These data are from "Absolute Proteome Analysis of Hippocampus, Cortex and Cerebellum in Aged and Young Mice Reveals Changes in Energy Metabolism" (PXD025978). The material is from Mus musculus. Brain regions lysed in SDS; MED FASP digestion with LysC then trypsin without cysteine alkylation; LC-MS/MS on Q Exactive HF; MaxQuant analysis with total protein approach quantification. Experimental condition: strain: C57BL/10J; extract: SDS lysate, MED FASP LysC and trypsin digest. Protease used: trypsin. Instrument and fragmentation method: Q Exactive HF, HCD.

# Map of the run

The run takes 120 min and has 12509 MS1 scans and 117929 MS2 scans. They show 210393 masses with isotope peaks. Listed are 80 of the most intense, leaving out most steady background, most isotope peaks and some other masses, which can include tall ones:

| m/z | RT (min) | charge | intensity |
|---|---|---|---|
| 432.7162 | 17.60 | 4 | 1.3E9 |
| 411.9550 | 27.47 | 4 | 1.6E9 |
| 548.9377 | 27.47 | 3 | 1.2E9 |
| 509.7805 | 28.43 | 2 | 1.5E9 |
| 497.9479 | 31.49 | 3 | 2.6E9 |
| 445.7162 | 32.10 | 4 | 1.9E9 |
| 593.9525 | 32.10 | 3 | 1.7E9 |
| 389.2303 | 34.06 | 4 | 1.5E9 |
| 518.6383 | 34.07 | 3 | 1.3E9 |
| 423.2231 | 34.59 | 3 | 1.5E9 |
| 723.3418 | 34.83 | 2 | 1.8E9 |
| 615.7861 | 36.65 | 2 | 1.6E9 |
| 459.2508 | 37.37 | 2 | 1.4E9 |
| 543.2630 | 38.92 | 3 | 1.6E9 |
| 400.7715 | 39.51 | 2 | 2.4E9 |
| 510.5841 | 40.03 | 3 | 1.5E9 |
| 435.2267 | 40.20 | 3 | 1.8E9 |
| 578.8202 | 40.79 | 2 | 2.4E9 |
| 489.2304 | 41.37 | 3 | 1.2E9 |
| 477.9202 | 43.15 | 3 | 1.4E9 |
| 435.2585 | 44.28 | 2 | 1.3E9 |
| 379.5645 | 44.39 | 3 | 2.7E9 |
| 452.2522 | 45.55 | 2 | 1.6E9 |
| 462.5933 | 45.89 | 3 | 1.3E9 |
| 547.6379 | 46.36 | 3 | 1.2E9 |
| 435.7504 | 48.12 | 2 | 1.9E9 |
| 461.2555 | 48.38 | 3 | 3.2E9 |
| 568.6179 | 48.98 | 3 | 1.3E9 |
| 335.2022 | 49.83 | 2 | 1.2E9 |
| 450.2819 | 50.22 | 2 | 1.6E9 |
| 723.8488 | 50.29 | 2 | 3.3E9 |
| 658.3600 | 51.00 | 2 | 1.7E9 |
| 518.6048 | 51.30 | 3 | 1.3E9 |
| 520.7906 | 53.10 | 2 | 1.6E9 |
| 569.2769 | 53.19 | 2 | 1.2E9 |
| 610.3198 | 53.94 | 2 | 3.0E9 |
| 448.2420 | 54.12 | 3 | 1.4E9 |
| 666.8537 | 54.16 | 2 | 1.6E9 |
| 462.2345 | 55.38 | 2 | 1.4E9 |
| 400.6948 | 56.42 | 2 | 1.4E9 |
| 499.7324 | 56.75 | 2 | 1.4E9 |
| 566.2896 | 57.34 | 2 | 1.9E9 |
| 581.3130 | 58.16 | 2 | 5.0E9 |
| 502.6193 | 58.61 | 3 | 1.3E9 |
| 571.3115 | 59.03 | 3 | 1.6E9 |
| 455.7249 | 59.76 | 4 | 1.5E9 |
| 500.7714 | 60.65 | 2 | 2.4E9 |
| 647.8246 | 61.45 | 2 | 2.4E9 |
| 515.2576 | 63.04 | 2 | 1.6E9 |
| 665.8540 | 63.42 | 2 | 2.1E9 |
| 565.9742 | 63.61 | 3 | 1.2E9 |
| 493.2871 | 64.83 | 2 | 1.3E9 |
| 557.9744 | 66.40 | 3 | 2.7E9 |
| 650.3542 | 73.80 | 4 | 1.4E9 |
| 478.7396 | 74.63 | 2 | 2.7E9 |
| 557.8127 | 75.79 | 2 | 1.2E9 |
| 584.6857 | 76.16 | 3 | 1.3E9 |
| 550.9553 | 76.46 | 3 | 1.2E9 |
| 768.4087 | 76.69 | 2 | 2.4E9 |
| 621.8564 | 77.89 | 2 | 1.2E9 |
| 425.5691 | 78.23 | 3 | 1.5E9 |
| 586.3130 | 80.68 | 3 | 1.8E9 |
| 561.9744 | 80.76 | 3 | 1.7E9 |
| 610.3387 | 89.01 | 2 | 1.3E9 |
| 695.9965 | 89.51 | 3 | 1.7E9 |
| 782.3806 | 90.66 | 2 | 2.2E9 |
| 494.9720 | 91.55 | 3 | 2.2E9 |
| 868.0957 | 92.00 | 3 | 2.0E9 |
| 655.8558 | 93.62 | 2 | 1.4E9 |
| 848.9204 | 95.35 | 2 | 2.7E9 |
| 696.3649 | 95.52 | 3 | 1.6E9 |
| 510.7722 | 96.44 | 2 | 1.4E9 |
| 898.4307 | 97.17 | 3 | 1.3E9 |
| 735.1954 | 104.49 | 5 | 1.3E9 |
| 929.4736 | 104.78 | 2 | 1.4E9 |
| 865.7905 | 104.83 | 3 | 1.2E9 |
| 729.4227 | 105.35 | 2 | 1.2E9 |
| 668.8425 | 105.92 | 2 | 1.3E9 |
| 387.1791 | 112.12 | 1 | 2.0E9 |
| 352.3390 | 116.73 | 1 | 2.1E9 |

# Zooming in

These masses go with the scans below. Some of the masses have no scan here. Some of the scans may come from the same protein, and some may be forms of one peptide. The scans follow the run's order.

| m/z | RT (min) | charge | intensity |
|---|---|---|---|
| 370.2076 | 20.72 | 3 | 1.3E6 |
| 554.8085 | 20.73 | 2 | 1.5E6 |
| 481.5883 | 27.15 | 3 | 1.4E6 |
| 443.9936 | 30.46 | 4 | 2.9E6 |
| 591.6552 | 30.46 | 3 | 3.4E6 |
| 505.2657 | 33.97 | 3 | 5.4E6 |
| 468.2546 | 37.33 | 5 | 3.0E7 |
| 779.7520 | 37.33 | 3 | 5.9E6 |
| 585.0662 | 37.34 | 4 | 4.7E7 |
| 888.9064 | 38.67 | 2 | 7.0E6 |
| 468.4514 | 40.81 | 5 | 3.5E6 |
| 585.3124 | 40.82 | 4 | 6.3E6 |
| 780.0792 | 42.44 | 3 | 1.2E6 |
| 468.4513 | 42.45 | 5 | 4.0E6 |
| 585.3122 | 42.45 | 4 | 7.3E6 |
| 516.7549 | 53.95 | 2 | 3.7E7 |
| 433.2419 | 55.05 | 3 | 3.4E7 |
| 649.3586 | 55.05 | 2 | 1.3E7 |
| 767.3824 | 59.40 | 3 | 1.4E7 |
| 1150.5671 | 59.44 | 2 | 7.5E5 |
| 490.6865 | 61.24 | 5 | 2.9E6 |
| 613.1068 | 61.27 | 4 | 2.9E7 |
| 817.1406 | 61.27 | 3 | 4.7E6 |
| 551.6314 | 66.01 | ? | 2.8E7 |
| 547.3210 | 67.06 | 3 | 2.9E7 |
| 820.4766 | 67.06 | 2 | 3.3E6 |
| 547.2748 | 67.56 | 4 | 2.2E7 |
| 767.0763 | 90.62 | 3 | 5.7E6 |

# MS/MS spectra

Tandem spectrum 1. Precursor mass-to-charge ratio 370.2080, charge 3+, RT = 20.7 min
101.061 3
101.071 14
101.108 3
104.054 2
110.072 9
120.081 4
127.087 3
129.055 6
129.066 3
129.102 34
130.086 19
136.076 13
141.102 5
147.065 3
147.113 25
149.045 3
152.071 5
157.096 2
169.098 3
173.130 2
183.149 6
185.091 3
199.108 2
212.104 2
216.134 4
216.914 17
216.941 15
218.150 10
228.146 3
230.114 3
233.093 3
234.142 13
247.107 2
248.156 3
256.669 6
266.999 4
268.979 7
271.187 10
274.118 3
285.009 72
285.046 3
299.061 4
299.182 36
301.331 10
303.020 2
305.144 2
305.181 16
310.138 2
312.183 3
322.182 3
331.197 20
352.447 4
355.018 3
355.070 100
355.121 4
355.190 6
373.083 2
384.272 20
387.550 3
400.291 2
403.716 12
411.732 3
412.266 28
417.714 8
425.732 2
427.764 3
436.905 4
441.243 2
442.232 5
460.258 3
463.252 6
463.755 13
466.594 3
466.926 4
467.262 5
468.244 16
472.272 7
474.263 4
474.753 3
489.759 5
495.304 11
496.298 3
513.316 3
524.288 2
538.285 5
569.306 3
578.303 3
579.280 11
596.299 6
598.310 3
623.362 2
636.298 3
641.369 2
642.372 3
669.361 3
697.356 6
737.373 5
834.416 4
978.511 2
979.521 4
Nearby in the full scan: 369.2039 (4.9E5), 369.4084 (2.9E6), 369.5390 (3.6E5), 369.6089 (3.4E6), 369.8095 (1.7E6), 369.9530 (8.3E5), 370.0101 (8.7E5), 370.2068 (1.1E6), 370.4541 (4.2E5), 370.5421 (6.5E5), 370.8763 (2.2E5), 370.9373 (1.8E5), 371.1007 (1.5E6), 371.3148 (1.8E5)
Suggested sequence: RAALTQYSAK (confidence 0.99)
Protein: SRC kinase signaling inhibitor 1 (Srcin1, A0A571BDG0)
Ions assigned:
101.07	Q immonium
101.11	K immonium
129.10	y1-H2O
130.09	y1-NH3
136.08	Y immonium
147.11	y1
218.15	y2
228.15	b2
248.16	b5-H2O^2
271.19	a3
299.18	b3
305.18	y3
312.18	b6-H2O^2
384.27	a4
412.27	b4
441.24	y8^2
468.24	y4
495.30	b5-H2O
513.32	b5
579.28	y5-NH3
596.30	y5
623.36	b6-H2O
641.37	b6
697.36	y6

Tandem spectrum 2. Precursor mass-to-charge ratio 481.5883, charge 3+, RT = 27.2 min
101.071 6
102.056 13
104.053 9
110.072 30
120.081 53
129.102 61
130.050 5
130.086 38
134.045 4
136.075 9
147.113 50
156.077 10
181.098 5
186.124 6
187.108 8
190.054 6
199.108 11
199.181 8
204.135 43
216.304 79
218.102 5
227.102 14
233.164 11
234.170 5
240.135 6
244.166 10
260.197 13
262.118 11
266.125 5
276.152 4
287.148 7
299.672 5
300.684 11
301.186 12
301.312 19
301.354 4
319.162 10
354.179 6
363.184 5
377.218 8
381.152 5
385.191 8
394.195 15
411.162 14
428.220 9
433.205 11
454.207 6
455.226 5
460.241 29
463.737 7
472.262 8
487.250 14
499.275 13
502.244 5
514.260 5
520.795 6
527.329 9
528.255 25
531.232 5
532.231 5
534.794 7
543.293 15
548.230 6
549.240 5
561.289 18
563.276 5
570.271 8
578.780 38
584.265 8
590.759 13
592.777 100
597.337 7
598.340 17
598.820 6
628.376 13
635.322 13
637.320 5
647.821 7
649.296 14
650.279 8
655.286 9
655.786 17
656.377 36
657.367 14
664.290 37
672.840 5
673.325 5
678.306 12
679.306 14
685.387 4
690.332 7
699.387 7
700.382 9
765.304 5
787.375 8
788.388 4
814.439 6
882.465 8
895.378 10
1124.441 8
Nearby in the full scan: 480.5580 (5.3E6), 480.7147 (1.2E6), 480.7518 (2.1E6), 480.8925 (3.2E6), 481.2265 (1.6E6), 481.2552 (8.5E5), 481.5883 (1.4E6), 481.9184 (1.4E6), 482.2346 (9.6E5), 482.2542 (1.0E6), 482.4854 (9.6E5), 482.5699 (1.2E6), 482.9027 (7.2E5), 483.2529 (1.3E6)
Suggested sequence: LLRGSEPETPSEK (confidence 0.99)
Protein: SRC kinase signaling inhibitor 1 (Srcin1, A0A571BDG0)
Ions assigned:
102.06	E immonium
129.10	y1-H2O
130.09	y1-NH3
147.11	y1
199.18	a2
276.15	y2
363.18	y3
377.22	b7^2
385.19	y7-H2O^2
394.20	y7^2
460.24	y4
527.33	b5
561.29	y5
628.38	a6
656.38	b6
690.33	y6
787.38	y7
882.47	b8

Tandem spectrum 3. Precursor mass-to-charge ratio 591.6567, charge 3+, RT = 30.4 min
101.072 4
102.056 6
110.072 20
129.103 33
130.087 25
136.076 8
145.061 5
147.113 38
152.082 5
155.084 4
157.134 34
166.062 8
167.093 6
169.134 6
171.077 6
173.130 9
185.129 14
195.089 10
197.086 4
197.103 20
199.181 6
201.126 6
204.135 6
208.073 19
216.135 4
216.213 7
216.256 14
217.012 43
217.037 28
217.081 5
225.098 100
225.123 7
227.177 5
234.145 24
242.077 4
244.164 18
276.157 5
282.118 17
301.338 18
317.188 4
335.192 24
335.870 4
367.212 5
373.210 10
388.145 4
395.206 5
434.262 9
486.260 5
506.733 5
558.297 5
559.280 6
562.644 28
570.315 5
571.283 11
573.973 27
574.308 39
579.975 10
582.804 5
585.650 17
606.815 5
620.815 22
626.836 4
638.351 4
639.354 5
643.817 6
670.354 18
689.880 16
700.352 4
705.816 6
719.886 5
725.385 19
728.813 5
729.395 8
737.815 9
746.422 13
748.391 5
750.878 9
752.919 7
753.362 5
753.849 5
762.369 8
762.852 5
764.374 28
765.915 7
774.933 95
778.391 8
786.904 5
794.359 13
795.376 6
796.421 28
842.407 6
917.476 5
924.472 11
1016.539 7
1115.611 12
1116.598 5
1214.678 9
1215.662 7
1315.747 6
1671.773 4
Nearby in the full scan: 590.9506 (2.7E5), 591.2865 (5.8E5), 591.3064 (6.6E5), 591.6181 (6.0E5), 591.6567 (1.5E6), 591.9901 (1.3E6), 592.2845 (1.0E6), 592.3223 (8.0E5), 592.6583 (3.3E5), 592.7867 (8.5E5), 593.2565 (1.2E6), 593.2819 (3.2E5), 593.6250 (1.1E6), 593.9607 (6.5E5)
Suggested sequence: SHGLTTTRTGEVVVTSK (confidence 0.99)
Protein: SRC kinase signaling inhibitor 1 (Srcin1, A0A571BDG0)
Ions assigned:
102.06	E immonium
110.07	H immonium
129.10	y1-H2O
130.09	y1-NH3
147.11	y1
197.10	a2
216.14	y2-H2O
225.10	b2
234.15	y2
282.12	b3
335.19	y3
367.21	a4
373.21	int. GLTT
395.21	b4
434.26	y4
562.64	y16^3
571.28	b11^2
585.65	precursor-H2O^3
620.82	b12^2
639.35	y12^2
670.35	b13^2
689.88	y13^2
719.89	b14^2
746.42	y14^2
774.93	y15^2

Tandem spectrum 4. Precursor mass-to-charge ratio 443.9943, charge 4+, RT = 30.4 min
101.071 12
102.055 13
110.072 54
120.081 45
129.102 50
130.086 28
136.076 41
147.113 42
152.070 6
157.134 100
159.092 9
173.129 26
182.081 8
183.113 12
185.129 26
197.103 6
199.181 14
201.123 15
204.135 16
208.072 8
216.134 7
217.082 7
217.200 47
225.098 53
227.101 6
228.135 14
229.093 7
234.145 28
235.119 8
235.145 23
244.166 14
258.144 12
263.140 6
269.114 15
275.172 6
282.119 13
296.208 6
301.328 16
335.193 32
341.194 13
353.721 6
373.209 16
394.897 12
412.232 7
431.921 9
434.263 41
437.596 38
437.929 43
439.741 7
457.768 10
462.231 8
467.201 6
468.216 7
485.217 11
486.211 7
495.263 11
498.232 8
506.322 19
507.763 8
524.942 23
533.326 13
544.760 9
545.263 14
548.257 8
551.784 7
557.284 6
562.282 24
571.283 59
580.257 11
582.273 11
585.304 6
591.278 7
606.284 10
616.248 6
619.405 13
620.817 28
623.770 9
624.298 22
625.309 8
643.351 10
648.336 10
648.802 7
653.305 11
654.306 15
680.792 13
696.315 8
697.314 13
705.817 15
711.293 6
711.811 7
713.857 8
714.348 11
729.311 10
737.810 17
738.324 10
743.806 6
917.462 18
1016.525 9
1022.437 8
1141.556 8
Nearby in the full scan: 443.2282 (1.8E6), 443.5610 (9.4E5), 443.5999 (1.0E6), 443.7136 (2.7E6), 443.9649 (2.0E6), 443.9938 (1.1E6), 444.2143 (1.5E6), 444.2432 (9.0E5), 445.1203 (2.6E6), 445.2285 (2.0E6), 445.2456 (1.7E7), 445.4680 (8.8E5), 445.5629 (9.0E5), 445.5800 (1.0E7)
The same neutral mass as scan 3, in a different charge state and at about the same time. Recurring here: scan 3's b2, b3, b11^2, b12^2, y1, y2, y3 and y4.
Suggested sequence: SHGLTTTRTGEVVVTSK (confidence 0.99)
Protein: SRC kinase signaling inhibitor 1 (Srcin1, A0A571BDG0)
Ions assigned:
102.06	E immonium
110.07	H immonium
129.10	y1-H2O
130.09	y1-NH3
147.11	y1
159.09	y3-H2O^2
197.10	a2
216.13	y2-H2O
225.10	b2
234.15	y2
282.12	b3
335.19	y3
373.21	int. GLTT
434.26	y4
439.74	precursor-NH3^4
533.33	y5
562.28	b11-H2O^2
571.28	b11^2
620.82	b12^2
1141.56	b11

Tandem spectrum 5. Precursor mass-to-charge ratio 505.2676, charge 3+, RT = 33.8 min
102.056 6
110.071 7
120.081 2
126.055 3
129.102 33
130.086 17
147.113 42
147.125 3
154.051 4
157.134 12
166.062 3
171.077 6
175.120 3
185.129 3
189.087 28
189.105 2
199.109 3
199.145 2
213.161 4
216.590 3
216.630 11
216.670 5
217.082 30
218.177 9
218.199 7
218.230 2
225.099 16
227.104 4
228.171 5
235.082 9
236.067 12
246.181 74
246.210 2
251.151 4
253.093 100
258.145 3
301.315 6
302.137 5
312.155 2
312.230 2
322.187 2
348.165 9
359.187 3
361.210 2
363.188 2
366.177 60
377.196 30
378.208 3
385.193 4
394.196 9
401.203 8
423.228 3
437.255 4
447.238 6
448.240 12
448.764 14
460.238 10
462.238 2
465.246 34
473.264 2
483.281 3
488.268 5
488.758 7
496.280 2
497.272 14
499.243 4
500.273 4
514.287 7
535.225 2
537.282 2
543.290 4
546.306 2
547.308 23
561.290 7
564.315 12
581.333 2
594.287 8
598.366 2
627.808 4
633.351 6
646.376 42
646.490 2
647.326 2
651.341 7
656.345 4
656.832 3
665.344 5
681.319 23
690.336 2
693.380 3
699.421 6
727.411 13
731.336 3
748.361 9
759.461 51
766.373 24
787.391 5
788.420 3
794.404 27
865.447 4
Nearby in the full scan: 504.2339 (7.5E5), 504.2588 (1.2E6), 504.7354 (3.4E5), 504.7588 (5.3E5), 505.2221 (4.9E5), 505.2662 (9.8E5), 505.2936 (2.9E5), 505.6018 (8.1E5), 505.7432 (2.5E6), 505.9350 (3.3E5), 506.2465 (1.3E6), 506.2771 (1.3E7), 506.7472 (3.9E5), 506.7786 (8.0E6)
Compared with scan 2, the neutral mass is about 71.04 Da heavier. Recurring here: that scan's y1, y3, y4, y5, y6, y7 and y7^2. Moved by the same mass: scan 2's b5 to 598.37 (b6 here), b6 to 727.41 (b7 here).
Suggested sequence: ALLRGSEPETPSEK (confidence 0.90)
Protein: SRC kinase signaling inhibitor 1 (Srcin1, A0A571BDG0)
Ions assigned:
102.06	E immonium
129.10	y1-H2O
130.09	y1-NH3
147.11	y1
157.13	a2
185.13	b2
258.15	y2-H2O
363.19	y3
385.19	y7-H2O^2
394.20	y7^2
460.24	y4
561.29	y5
581.33	b6-NH3
598.37	b6
656.83	y12-NH3^2
665.34	y12^2
690.34	y6
699.42	a7
727.41	b7
787.39	y7

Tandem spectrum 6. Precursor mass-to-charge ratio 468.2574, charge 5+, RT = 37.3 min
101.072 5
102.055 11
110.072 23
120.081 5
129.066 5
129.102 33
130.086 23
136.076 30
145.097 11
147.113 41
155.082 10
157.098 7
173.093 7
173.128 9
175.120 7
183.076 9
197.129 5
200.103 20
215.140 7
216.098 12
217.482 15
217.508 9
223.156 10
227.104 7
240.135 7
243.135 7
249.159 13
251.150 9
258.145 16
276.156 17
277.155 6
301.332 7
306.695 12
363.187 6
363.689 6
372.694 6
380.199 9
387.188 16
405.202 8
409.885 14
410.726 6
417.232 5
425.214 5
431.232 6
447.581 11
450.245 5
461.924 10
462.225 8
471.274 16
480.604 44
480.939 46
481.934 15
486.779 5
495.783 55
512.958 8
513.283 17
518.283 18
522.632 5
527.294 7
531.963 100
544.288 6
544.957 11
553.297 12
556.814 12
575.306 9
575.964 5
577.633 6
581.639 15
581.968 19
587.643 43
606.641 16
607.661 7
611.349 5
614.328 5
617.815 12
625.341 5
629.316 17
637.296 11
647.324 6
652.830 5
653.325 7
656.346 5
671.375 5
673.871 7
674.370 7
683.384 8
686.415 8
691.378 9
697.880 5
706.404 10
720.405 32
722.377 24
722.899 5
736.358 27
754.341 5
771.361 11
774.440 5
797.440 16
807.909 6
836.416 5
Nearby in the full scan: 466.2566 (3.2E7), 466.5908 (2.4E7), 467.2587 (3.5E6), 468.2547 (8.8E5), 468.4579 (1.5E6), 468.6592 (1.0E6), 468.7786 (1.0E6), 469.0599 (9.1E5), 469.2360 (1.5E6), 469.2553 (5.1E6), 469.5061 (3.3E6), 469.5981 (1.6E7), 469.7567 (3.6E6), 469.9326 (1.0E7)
Suggested sequence: IQRDVAHNHRLVPGPELEEK (confidence 0.90)
Protein: SRC kinase signaling inhibitor 1 (Srcin1, A0A571BDG0)
Ions assigned:
101.07	Q immonium
102.06	E immonium
110.07	H immonium
129.10	y1-H2O
130.09	y1-NH3
147.11	y1
258.15	y2-H2O
276.16	y2
363.69	y6-H2O^2
372.69	y6^2
387.19	y3-H2O
405.20	y3
409.89	b10^3
410.73	b7^2
447.58	b11^3
480.60	b12^3
480.94	b12^3 isotope
512.96	b13^3
513.28	b4
518.28	y4
531.96	b14^3
614.33	b10^2
625.34	y11-NH3^2
629.32	y5-H2O
647.32	y5
683.38	b6
720.41	b12^2
797.44	b14^2

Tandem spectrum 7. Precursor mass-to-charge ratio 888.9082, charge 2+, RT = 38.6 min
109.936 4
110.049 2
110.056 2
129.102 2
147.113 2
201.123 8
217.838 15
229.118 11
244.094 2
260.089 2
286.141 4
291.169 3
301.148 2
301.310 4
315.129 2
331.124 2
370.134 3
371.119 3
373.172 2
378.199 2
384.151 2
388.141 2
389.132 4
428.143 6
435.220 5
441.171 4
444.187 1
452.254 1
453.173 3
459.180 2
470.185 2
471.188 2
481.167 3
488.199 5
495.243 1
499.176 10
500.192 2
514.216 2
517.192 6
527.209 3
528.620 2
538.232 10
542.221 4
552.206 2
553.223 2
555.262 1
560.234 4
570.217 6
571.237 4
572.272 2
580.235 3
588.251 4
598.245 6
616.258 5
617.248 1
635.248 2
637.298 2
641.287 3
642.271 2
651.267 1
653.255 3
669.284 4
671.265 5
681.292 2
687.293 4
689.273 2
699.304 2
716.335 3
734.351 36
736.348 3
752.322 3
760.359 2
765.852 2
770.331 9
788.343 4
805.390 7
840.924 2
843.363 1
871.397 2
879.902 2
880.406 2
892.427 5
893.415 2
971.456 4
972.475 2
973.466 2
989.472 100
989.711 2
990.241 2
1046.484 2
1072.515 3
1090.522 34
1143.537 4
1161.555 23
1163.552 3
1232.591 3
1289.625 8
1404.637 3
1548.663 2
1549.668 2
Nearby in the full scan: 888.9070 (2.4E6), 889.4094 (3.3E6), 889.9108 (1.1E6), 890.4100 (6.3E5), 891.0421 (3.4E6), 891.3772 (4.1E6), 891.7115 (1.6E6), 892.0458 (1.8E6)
Suggested sequence: VEGSN[Deamidated]GAATPSAPVCGSGSK (confidence 0.99)
Protein: SRC kinase signaling inhibitor 1 (Srcin1, A0A571BDG0)
Ions assigned:
129.10	y1-H2O
147.11	y1
201.12	a2
229.12	b2
244.09	int. N[Deamidated]GA
260.09	int. GSN[Deamidated]
286.14	b3
291.17	y3
315.13	int. N[Deamidated]GAA
331.12	int. SN[Deamidated]GA
373.17	b4
378.20	y4
389.13	int. EGSN[Deamidated]
435.22	y5
452.25	int. PSAPV
470.19	b5-H2O
488.20	b5
495.24	y11^2
527.21	b6-H2O
538.23	y6
555.26	int. PSAPVC
572.27	y13-H2O^2
598.25	b7-H2O
616.26	b7
637.30	y7
669.28	b8-H2O
687.29	b8
716.34	y8-H2O
734.35	y8
765.85	y18-H2O^2
770.33	b9-H2O
788.34	b9
805.39	y9
879.90	precursor-H2O^2
880.41	precursor-NH3^2
892.43	y10
971.46	y11-H2O
989.47	y11
1072.52	y12-H2O
1090.52	y12
1143.54	y13-H2O
1161.56	y13
1232.59	y14
1289.63	y15
1404.64	y16

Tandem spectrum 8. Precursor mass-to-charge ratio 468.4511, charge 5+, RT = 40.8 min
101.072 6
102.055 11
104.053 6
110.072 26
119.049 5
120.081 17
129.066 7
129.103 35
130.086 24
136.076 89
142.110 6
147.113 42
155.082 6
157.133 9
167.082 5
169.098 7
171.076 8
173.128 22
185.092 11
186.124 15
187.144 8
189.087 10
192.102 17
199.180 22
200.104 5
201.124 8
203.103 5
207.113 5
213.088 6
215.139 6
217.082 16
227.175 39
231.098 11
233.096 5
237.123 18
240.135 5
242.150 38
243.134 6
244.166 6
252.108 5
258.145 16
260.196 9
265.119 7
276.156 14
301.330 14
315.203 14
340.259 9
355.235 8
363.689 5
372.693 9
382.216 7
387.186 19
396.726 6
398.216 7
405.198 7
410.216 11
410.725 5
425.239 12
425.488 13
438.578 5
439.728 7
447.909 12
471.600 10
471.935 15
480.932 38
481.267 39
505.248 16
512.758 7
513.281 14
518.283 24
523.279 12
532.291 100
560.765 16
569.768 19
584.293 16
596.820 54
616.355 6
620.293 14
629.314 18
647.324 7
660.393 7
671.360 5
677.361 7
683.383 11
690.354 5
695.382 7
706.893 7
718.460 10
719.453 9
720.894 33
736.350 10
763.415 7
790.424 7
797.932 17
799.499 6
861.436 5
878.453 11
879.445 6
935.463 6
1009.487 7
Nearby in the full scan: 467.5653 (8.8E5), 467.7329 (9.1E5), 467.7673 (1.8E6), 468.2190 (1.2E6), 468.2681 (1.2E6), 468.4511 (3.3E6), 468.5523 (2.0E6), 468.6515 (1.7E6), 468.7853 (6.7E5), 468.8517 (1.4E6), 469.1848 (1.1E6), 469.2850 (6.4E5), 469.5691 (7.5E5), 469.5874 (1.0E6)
Against scan 6, the neutral mass is about 0.97 Da heavier. Recurring here: that scan's b6, b7^2, y1, y2, y3, y4, y5 and y6^2. Moved by the same mass, divided by the ion's charge: scan 6's b10^3 to 410.22, b11^3 to 447.91, b12^2 to 720.89, b12^3 to 480.93, b14^2 to 797.93.
Suggested sequence: IQRDVAHN[Deamidated]HRLVPGPELEEK (confidence 0.95)
Protein: SRC kinase signaling inhibitor 1 (Srcin1, A0A571BDG0)
Ions assigned:
101.07	Q immonium
102.06	E immonium
110.07	H immonium
129.10	y1-H2O
130.09	y1-NH3
147.11	y1
203.10	y3^2
242.15	b2
258.15	y2-H2O
276.16	y2
363.69	y6-H2O^2
372.69	y6^2
387.19	y3-H2O
405.20	y3
410.22	b10^3
410.73	b7^2
447.91	b11^3
480.93	b12^3
481.27	b12^3 isotope
513.28	b4
518.28	y4
532.29	b14^3
629.31	y5-H2O
647.32	y5
671.36	b11^2
683.38	b6
720.89	b12^2
797.93	b14^2
935.46	b8

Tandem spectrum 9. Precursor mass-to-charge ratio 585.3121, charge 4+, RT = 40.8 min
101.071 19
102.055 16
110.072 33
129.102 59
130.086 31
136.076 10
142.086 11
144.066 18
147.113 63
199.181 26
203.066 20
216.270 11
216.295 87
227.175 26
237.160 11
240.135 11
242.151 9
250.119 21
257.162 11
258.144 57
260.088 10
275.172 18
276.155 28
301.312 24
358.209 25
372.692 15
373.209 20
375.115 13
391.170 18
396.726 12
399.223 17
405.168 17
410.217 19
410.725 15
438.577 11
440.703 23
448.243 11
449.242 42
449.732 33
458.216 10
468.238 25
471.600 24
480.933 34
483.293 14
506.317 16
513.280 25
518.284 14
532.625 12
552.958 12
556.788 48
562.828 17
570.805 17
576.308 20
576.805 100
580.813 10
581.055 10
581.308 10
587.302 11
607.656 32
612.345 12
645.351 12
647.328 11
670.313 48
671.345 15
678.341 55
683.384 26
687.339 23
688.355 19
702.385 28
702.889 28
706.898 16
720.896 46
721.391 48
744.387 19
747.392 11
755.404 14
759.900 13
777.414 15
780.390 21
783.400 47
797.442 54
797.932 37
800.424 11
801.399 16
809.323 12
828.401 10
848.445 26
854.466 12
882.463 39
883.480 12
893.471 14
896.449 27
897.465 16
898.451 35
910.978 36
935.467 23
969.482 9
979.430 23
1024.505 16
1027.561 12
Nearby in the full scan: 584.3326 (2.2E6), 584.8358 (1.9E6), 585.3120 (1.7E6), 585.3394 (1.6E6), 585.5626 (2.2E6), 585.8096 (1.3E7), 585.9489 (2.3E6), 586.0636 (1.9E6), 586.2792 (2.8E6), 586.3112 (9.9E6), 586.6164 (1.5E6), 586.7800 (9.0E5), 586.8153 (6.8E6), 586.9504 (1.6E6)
Same neutral mass as scan 8, in a different charge state and at about the same time. The peaks in common include that scan's b12^2, b12^3, b14^2, y1, y2, y4, y5 and y6^2.
Suggested sequence: IQRDVAHN[Deamidated]HRLVPGPELEEK (confidence 0.99)
Protein: SRC kinase signaling inhibitor 1 (Srcin1, A0A571BDG0)
Ions assigned:
101.07	Q immonium
102.06	E immonium
110.07	H immonium
129.10	y1-H2O
130.09	y1-NH3
147.11	y1
242.15	b2
258.14	y2-H2O
276.16	y2
372.69	y6^2
410.22	b10^3
410.73	b7^2
449.73	y8^2
468.24	b8^2
480.93	b12^3
506.32	int. HRLV
513.28	b4
518.28	y4
576.31	y15^3
580.81	precursor-H2O^4
581.06	precursor-NH3^4
581.31	precursor-NH3^4 isotope
607.66	b16^3
612.35	b5
645.35	b17^3
647.33	y5
683.38	b6
702.39	y12^2
702.89	y12^2 isotope
720.90	b12^2
744.39	y6
759.90	y13^2
797.93	b14^2
801.40	y7
898.45	y8
910.98	b16^2
935.47	b8

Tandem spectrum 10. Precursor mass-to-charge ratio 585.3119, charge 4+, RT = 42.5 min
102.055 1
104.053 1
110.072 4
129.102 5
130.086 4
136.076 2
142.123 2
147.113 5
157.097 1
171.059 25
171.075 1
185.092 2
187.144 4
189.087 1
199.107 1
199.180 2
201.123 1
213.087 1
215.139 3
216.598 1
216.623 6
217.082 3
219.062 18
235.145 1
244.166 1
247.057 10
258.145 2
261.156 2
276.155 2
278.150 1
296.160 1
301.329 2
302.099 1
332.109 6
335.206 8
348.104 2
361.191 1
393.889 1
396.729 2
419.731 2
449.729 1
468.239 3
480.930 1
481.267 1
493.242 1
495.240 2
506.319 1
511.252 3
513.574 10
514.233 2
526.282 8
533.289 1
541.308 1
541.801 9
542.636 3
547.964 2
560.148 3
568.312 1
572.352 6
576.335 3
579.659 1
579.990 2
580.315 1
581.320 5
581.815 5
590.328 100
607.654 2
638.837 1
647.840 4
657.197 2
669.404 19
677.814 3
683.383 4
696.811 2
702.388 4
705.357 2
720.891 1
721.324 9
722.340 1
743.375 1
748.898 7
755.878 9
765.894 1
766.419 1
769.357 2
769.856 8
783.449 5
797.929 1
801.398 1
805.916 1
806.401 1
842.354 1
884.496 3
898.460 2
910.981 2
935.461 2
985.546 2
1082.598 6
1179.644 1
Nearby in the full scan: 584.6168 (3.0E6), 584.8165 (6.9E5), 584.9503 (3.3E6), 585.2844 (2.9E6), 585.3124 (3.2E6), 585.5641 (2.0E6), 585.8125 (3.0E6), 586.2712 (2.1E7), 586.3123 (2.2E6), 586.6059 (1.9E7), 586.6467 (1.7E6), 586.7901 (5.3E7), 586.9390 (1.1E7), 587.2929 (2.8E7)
Same neutral mass as scan 8, in a different charge state, but 2 min later. Shared peaks include that scan's b6, b8, b12^2, b12^3, b14^2, y1 and y2.
Suggested sequence: IQRDVAHN[Deamidated]HRLVPGPELEEK (confidence 0.85)
Protein: SRC kinase signaling inhibitor 1 (Srcin1, A0A571BDG0)
Ions assigned:
102.06	E immonium
110.07	H immonium
129.10	y1-H2O
130.09	y1-NH3
147.11	y1
258.15	y2-H2O
276.16	y2
449.73	y8^2
468.24	b8^2
480.93	b12^3
481.27	b12^3 isotope
607.65	b16^3
683.38	b6
702.39	y12^2
720.89	b12^2
797.93	b14^2
801.40	y7
898.46	y8
910.98	b16^2
935.46	b8

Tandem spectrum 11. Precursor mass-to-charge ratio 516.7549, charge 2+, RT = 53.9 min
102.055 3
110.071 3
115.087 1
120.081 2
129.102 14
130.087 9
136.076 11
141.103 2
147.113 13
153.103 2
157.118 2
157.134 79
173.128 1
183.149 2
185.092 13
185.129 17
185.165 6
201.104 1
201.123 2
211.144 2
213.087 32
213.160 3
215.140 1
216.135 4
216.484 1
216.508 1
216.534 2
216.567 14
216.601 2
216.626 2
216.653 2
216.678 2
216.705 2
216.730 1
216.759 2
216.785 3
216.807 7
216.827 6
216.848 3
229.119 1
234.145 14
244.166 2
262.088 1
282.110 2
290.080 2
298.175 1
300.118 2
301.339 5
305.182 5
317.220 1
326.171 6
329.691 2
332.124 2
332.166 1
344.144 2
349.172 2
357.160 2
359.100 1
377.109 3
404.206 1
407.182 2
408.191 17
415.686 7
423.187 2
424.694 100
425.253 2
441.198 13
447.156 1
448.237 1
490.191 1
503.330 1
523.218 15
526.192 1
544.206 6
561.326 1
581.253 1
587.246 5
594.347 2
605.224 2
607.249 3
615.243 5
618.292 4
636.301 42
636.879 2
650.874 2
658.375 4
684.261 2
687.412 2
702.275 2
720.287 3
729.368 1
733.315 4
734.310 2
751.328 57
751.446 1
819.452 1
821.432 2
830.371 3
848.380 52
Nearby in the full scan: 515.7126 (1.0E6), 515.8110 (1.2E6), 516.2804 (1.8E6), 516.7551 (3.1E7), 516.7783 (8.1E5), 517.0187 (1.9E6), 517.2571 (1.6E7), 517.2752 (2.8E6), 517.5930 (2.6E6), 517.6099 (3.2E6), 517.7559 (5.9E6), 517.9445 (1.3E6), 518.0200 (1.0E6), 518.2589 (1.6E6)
Suggested sequence: AIPDLDCASK (confidence 0.99)
Protein: SRC kinase signaling inhibitor 1 (Srcin1, A0A571BDG0)
Ions assigned:
129.10	y1-H2O
130.09	y1-NH3
147.11	y1
157.13	a2
183.15	int. IP-CO
185.09	int. PD-CO
185.13	b2
201.12	int. DL-CO
211.14	int. IP
213.09	int. PD
216.14	y2-H2O
229.12	int. DL
234.15	y2
262.09	int. CAS
290.08	int. DCA
305.18	y3
326.17	int. IPD
344.14	int. DLD
408.19	y4
415.69	y8-H2O^2
424.69	y8^2
441.20	int. PDLD
447.16	int. DLDC
523.22	y5
544.21	int. PDLDC
615.24	int. PDLDCA
618.29	y6-H2O
636.30	y6
733.32	y7-H2O
751.33	y7
830.37	y8-H2O
848.38	y8

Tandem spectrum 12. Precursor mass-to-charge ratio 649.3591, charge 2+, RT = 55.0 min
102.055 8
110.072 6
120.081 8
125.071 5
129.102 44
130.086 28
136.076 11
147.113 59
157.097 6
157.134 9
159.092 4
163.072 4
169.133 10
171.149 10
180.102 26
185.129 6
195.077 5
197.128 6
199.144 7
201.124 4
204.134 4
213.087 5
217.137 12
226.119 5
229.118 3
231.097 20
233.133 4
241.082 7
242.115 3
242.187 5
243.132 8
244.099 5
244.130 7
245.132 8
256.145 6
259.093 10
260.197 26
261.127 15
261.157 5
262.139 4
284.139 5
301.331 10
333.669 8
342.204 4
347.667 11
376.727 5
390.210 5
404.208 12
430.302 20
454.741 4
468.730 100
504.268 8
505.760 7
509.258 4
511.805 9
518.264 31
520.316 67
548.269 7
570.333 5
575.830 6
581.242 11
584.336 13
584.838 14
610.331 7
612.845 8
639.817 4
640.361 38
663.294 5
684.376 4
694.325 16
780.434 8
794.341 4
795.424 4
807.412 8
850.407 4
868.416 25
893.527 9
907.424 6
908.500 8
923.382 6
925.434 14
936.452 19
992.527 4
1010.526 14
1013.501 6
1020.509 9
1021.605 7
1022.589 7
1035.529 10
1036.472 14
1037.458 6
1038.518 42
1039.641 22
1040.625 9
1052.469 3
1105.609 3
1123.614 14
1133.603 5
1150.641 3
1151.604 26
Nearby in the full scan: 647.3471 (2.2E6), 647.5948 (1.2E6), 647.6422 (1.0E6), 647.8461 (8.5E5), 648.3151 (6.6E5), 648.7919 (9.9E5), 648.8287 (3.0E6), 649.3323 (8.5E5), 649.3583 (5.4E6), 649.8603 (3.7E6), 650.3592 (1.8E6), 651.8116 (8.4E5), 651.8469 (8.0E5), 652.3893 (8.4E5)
Suggested sequence: EEPQRLDGLLK (confidence 0.99)
Protein: SRC kinase signaling inhibitor 1 (Srcin1, A0A571BDG0)
Ions assigned:
102.06	a1
129.10	y1-H2O
130.09	y1-NH3
147.11	y1
201.12	int. LD-CO
226.12	int. PQ
229.12	int. LD
231.10	a2
241.08	b2-H2O
242.19	y2-H2O
259.09	b2
260.20	y2
430.30	y4
511.81	y9-NH3^2
520.32	y9^2
575.83	y10-H2O^2
584.84	y10^2
610.33	int. PQRLD
850.41	b7-H2O
868.42	b7
907.42	b8-H2O
925.43	b8
1010.53	a9
1020.51	b9-H2O
1038.52	b9
1123.61	a10
1133.60	b10-H2O
1151.60	b10

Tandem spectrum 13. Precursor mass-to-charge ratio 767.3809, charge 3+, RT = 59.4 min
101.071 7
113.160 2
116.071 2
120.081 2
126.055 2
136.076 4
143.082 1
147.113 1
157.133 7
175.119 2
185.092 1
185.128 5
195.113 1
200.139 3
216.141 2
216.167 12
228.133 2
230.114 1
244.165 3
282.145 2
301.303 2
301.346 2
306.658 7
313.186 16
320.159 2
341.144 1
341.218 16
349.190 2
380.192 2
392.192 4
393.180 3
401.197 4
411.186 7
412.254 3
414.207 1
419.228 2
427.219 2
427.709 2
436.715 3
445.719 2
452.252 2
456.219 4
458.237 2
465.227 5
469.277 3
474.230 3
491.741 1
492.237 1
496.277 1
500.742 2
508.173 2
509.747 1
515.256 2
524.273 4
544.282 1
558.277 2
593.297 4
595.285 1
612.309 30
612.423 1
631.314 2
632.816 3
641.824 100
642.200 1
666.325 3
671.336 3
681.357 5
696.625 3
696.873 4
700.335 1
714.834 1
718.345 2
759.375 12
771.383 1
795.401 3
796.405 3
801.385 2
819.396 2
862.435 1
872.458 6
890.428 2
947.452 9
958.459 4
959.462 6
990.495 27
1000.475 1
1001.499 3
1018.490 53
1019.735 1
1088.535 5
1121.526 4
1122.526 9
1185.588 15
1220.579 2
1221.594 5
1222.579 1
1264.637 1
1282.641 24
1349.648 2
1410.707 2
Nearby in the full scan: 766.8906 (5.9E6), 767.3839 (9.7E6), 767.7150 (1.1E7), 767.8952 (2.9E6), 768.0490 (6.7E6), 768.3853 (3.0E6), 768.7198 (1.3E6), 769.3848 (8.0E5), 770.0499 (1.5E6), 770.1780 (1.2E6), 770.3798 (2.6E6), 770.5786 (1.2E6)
Suggested sequence: ARSTGSASTAGAPPSELFPGPGER (confidence 0.99)
Protein: SRC kinase signaling inhibitor 1 (Srcin1, A0A571BDG0)
Ions assigned:
120.08	F immonium
175.12	y1
185.09	int. PS
195.11	int. PP
230.11	int. TAG
282.15	int. PPS
306.66	y6^2
341.14	int. GPGE
380.19	y7^2
401.20	b9-H2O^2
411.19	int. PPSE
427.22	int. PSEL
436.72	b10-H2O^2
445.72	b10^2
456.22	b5-NH3
458.24	y4
465.23	b11-H2O^2
474.23	b11^2
500.74	b12-H2O^2
509.75	b12^2
515.26	y5
524.27	int. PPSEL
558.28	b13^2
593.30	y11^2
595.29	y6-NH3
612.31	y6
631.31	b7
632.82	y12-H2O^2
641.82	y12^2
671.34	int. PPSELF
700.34	b8-H2O
714.83	b16^2
718.35	b8
759.38	y7
771.38	b17^2
801.39	b9-H2O
819.40	b9
862.44	a10
872.46	y8
890.43	b10
947.45	b11
990.50	a12
1000.48	b12-H2O
1001.50	y9
1018.49	b12
1088.54	y10
1185.59	y11
1264.64	y12-H2O
1282.64	y12
1410.71	y14

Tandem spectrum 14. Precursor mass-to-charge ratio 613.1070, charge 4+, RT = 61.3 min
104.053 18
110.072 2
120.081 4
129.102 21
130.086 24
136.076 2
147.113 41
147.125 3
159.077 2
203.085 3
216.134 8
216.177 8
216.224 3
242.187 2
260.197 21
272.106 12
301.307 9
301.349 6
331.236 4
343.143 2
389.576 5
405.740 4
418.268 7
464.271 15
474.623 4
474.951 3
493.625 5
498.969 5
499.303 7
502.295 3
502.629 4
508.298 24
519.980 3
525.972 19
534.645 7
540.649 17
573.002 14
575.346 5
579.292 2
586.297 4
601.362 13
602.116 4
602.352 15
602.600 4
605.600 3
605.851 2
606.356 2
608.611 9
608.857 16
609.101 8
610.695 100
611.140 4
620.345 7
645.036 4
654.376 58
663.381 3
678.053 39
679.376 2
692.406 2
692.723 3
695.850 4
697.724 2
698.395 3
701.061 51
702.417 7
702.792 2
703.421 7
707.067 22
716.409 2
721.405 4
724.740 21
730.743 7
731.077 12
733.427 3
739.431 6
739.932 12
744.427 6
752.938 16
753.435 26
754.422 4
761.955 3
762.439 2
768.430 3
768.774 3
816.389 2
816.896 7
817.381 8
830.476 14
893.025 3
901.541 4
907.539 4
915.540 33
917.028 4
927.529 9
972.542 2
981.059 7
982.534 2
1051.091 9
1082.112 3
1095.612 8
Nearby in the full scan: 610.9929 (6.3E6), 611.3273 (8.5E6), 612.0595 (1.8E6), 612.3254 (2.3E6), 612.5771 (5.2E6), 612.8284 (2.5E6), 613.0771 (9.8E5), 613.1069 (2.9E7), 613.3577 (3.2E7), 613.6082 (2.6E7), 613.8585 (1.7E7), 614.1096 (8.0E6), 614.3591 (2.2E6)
Suggested sequence: LRRAVSEVVRPASTPPIMASAIK (confidence 0.99)
Protein: SRC kinase signaling inhibitor 1 (Srcin1, A0A571BDG0)
Ions assigned:
104.05	M immonium
129.10	y1-H2O
130.09	y1-NH3
147.11	y1
159.08	int. AS
203.09	int. MA
242.19	y2-H2O
260.20	y2
331.24	y3
389.58	b10^3
418.27	y4
464.27	y9^2
508.30	b14^3
540.65	b15^3
573.00	b16^3
575.35	b10-NH3^2
608.61	precursor-H2O^4
608.86	precursor-NH3^4
610.70	b17^3
620.35	y6
654.38	b18^3
678.05	b19^3
702.42	b13-H2O^2
707.07	b20^3
730.74	b21^3
731.08	b21^3 isotope
733.43	y7
752.94	b14-H2O^2
753.44	b14-NH3^2
830.48	y8
915.54	b17^2
927.53	y9
972.54	b18-NH3^2
981.06	b18^2
1051.09	b20-H2O^2
1082.11	y21-NH3^2
1095.61	b21^2

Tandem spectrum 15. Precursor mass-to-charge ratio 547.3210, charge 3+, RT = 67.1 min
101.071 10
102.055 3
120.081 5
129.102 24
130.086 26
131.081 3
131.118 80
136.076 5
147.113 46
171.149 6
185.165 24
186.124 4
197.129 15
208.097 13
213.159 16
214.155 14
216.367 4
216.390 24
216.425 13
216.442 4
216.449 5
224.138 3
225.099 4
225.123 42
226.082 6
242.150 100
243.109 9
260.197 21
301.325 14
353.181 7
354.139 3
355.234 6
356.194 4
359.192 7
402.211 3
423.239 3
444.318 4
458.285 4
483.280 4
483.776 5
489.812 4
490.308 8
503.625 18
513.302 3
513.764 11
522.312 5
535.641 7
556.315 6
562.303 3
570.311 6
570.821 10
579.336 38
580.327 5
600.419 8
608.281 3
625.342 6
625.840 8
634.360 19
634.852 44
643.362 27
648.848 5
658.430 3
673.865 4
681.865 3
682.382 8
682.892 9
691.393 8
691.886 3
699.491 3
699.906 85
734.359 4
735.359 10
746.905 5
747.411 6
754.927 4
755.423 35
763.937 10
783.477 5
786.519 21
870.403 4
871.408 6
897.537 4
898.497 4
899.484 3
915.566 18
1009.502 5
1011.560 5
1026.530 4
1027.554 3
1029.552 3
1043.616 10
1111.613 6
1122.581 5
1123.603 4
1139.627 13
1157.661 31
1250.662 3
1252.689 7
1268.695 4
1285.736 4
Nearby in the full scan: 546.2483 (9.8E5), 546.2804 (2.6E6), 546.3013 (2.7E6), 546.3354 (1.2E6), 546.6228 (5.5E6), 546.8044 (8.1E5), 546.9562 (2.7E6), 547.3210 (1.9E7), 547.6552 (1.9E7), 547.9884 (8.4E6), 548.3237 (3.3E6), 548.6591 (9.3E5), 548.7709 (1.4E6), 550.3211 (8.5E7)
Suggested sequence: LQLQNQESVRALLK (confidence 0.99)
Protein: SRC kinase signaling inhibitor 1 (Srcin1, A0A571BDG0)
Ions assigned:
101.07	Q immonium
102.06	E immonium
129.10	y1-H2O
130.09	y1-NH3
147.11	y1
214.16	a2
224.14	b2-H2O
225.12	b2-NH3
242.15	b2
243.11	int. QN
260.20	y2
355.23	b3
356.19	int. LQN
444.32	y4
458.29	y8^2
513.30	y9-H2O^2
522.31	y9^2
570.82	y10-NH3^2
579.34	y10^2
600.42	y5
625.34	b11-H2O^2
625.84	b11-H2O^2 isotope
634.36	y11-H2O^2
634.85	y11-NH3^2
643.36	y11^2
691.39	y12-NH3^2
699.49	y6
699.91	y12^2
754.93	y13-H2O^2
755.42	y13-NH3^2
763.94	y13^2
786.52	y7
915.57	y8
1043.62	y9
1157.66	y10
1250.66	b11-NH3
1268.70	y11-NH3
1285.74	y11

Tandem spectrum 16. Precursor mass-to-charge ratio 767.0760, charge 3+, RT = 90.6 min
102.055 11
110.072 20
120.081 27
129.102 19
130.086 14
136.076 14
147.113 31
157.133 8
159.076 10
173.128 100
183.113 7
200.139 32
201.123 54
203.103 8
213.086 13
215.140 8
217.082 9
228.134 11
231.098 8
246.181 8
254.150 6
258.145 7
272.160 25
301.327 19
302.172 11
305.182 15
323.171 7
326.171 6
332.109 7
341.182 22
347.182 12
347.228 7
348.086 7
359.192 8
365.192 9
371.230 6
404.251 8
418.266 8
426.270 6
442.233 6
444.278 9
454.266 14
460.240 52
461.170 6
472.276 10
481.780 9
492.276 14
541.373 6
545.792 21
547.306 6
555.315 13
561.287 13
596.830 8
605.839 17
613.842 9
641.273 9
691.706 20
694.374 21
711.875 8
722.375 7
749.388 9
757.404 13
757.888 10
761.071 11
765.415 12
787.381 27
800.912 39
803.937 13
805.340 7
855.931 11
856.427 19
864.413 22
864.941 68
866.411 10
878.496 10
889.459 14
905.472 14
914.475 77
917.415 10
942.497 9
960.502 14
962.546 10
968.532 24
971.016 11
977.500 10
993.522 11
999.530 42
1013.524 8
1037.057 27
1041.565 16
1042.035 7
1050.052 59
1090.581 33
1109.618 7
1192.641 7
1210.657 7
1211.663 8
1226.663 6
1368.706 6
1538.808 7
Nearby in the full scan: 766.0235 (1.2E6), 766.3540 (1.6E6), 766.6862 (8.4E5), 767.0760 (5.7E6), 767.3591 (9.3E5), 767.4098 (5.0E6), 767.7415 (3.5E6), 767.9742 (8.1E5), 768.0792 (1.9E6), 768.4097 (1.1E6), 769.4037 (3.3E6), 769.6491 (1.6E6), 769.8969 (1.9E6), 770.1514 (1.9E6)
Relative to scan 5, the neutral mass is about 785.43 Da heavier. Shared peaks include scan 5's y1, y4, y5 and y7.
Suggested sequence: SLTGLVQSALLRGSEPETPSEK (confidence 0.99)
Protein: SRC kinase signaling inhibitor 1 (Srcin1, A0A571BDG0)
Ions assigned:
102.06	E immonium
129.10	y1-H2O
130.09	y1-NH3
147.11	y1
159.08	int. TG
173.13	a2
183.11	b2-H2O
200.14	int. VQ-CO
201.12	b2
203.10	int. ET-CO
213.09	int. ET-H2O
215.14	int. LT
217.08	int. SE
228.13	int. VQ
231.10	int. ET
254.15	int. LTG-H2O
258.15	y2-H2O
272.16	int. LTG
302.17	b3
341.18	b4-H2O
359.19	b4
371.23	int. TGLV
442.23	y4-H2O
444.28	a5
454.27	b5-H2O
460.24	y4
472.28	b5
561.29	y5
641.27	int. PETPSE
761.07	precursor-H2O^3
787.38	y7
800.91	y15^2
855.93	y16-H2O^2
856.43	y16-NH3^2
864.94	y16^2
905.47	y17-H2O^2
914.48	y17^2
960.50	b19-NH3^2
971.02	y18^2
999.53	y19^2
1050.05	y20^2

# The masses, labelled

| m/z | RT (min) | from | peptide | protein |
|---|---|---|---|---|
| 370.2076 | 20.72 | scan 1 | RAALTQYSAK | Srcin1 |
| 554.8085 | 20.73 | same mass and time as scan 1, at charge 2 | RAALTQYSAK | Srcin1 |
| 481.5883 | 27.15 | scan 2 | LLRGSEPETPSEK | Srcin1 |
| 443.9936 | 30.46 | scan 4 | SHGLTTTRTGEVVVTSK | Srcin1 |
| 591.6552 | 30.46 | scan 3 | SHGLTTTRTGEVVVTSK | Srcin1 |
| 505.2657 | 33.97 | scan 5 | ALLRGSEPETPSEK | Srcin1 |
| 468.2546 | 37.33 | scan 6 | IQRDVAHNHRLVPGPELEEK | Srcin1 |
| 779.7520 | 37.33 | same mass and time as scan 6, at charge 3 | IQRDVAHNHRLVPGPELEEK | Srcin1 |
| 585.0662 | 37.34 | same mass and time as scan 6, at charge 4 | IQRDVAHNHRLVPGPELEEK | Srcin1 |
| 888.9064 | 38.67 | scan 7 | VEGSN[Deamidated]GAATPSAPVCGSGSK | Srcin1 |
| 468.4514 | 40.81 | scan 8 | IQRDVAHN[Deamidated]HRLVPGPELEEK | Srcin1 |
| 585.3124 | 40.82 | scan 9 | IQRDVAHN[Deamidated]HRLVPGPELEEK | Srcin1 |
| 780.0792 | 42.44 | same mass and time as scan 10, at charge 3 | IQRDVAHN[Deamidated]HRLVPGPELEEK | Srcin1 |
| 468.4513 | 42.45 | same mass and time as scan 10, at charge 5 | IQRDVAHN[Deamidated]HRLVPGPELEEK | Srcin1 |
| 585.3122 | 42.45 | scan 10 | IQRDVAHN[Deamidated]HRLVPGPELEEK | Srcin1 |
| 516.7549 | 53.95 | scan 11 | AIPDLDCASK | Srcin1 |
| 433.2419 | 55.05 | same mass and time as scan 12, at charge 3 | EEPQRLDGLLK | Srcin1 |
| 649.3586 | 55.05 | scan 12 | EEPQRLDGLLK | Srcin1 |
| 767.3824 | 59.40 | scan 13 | ARSTGSASTAGAPPSELFPGPGER | Srcin1 |
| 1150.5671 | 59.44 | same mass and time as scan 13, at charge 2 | ARSTGSASTAGAPPSELFPGPGER | Srcin1 |
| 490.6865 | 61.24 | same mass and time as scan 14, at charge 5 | LRRAVSEVVRPASTPPIMASAIK | Srcin1 |
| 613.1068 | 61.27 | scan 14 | LRRAVSEVVRPASTPPIMASAIK | Srcin1 |
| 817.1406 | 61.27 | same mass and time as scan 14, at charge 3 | LRRAVSEVVRPASTPPIMASAIK | Srcin1 |
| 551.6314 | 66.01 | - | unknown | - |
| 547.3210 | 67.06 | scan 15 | LQLQNQESVRALLK | Srcin1 |
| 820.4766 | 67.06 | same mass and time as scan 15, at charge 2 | LQLQNQESVRALLK | Srcin1 |
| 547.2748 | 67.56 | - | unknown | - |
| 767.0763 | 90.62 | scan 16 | SLTGLVQSALLRGSEPETPSEK | Srcin1 |

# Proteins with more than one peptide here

- Scans 1, 2, 3, 4, 5, 6, 7, 8, 9, 10, 11, 12, 13, 14, 15 and 16: 12 peptides of SRC kinase signaling inhibitor 1 (Srcin1, A0A571BDG0). These scans cover residues 527-550, 579-620, 675-688, 744-763, 804-814, 920-929, 945-954, 1017-1033 and 1056-1078 of its 1225 residues.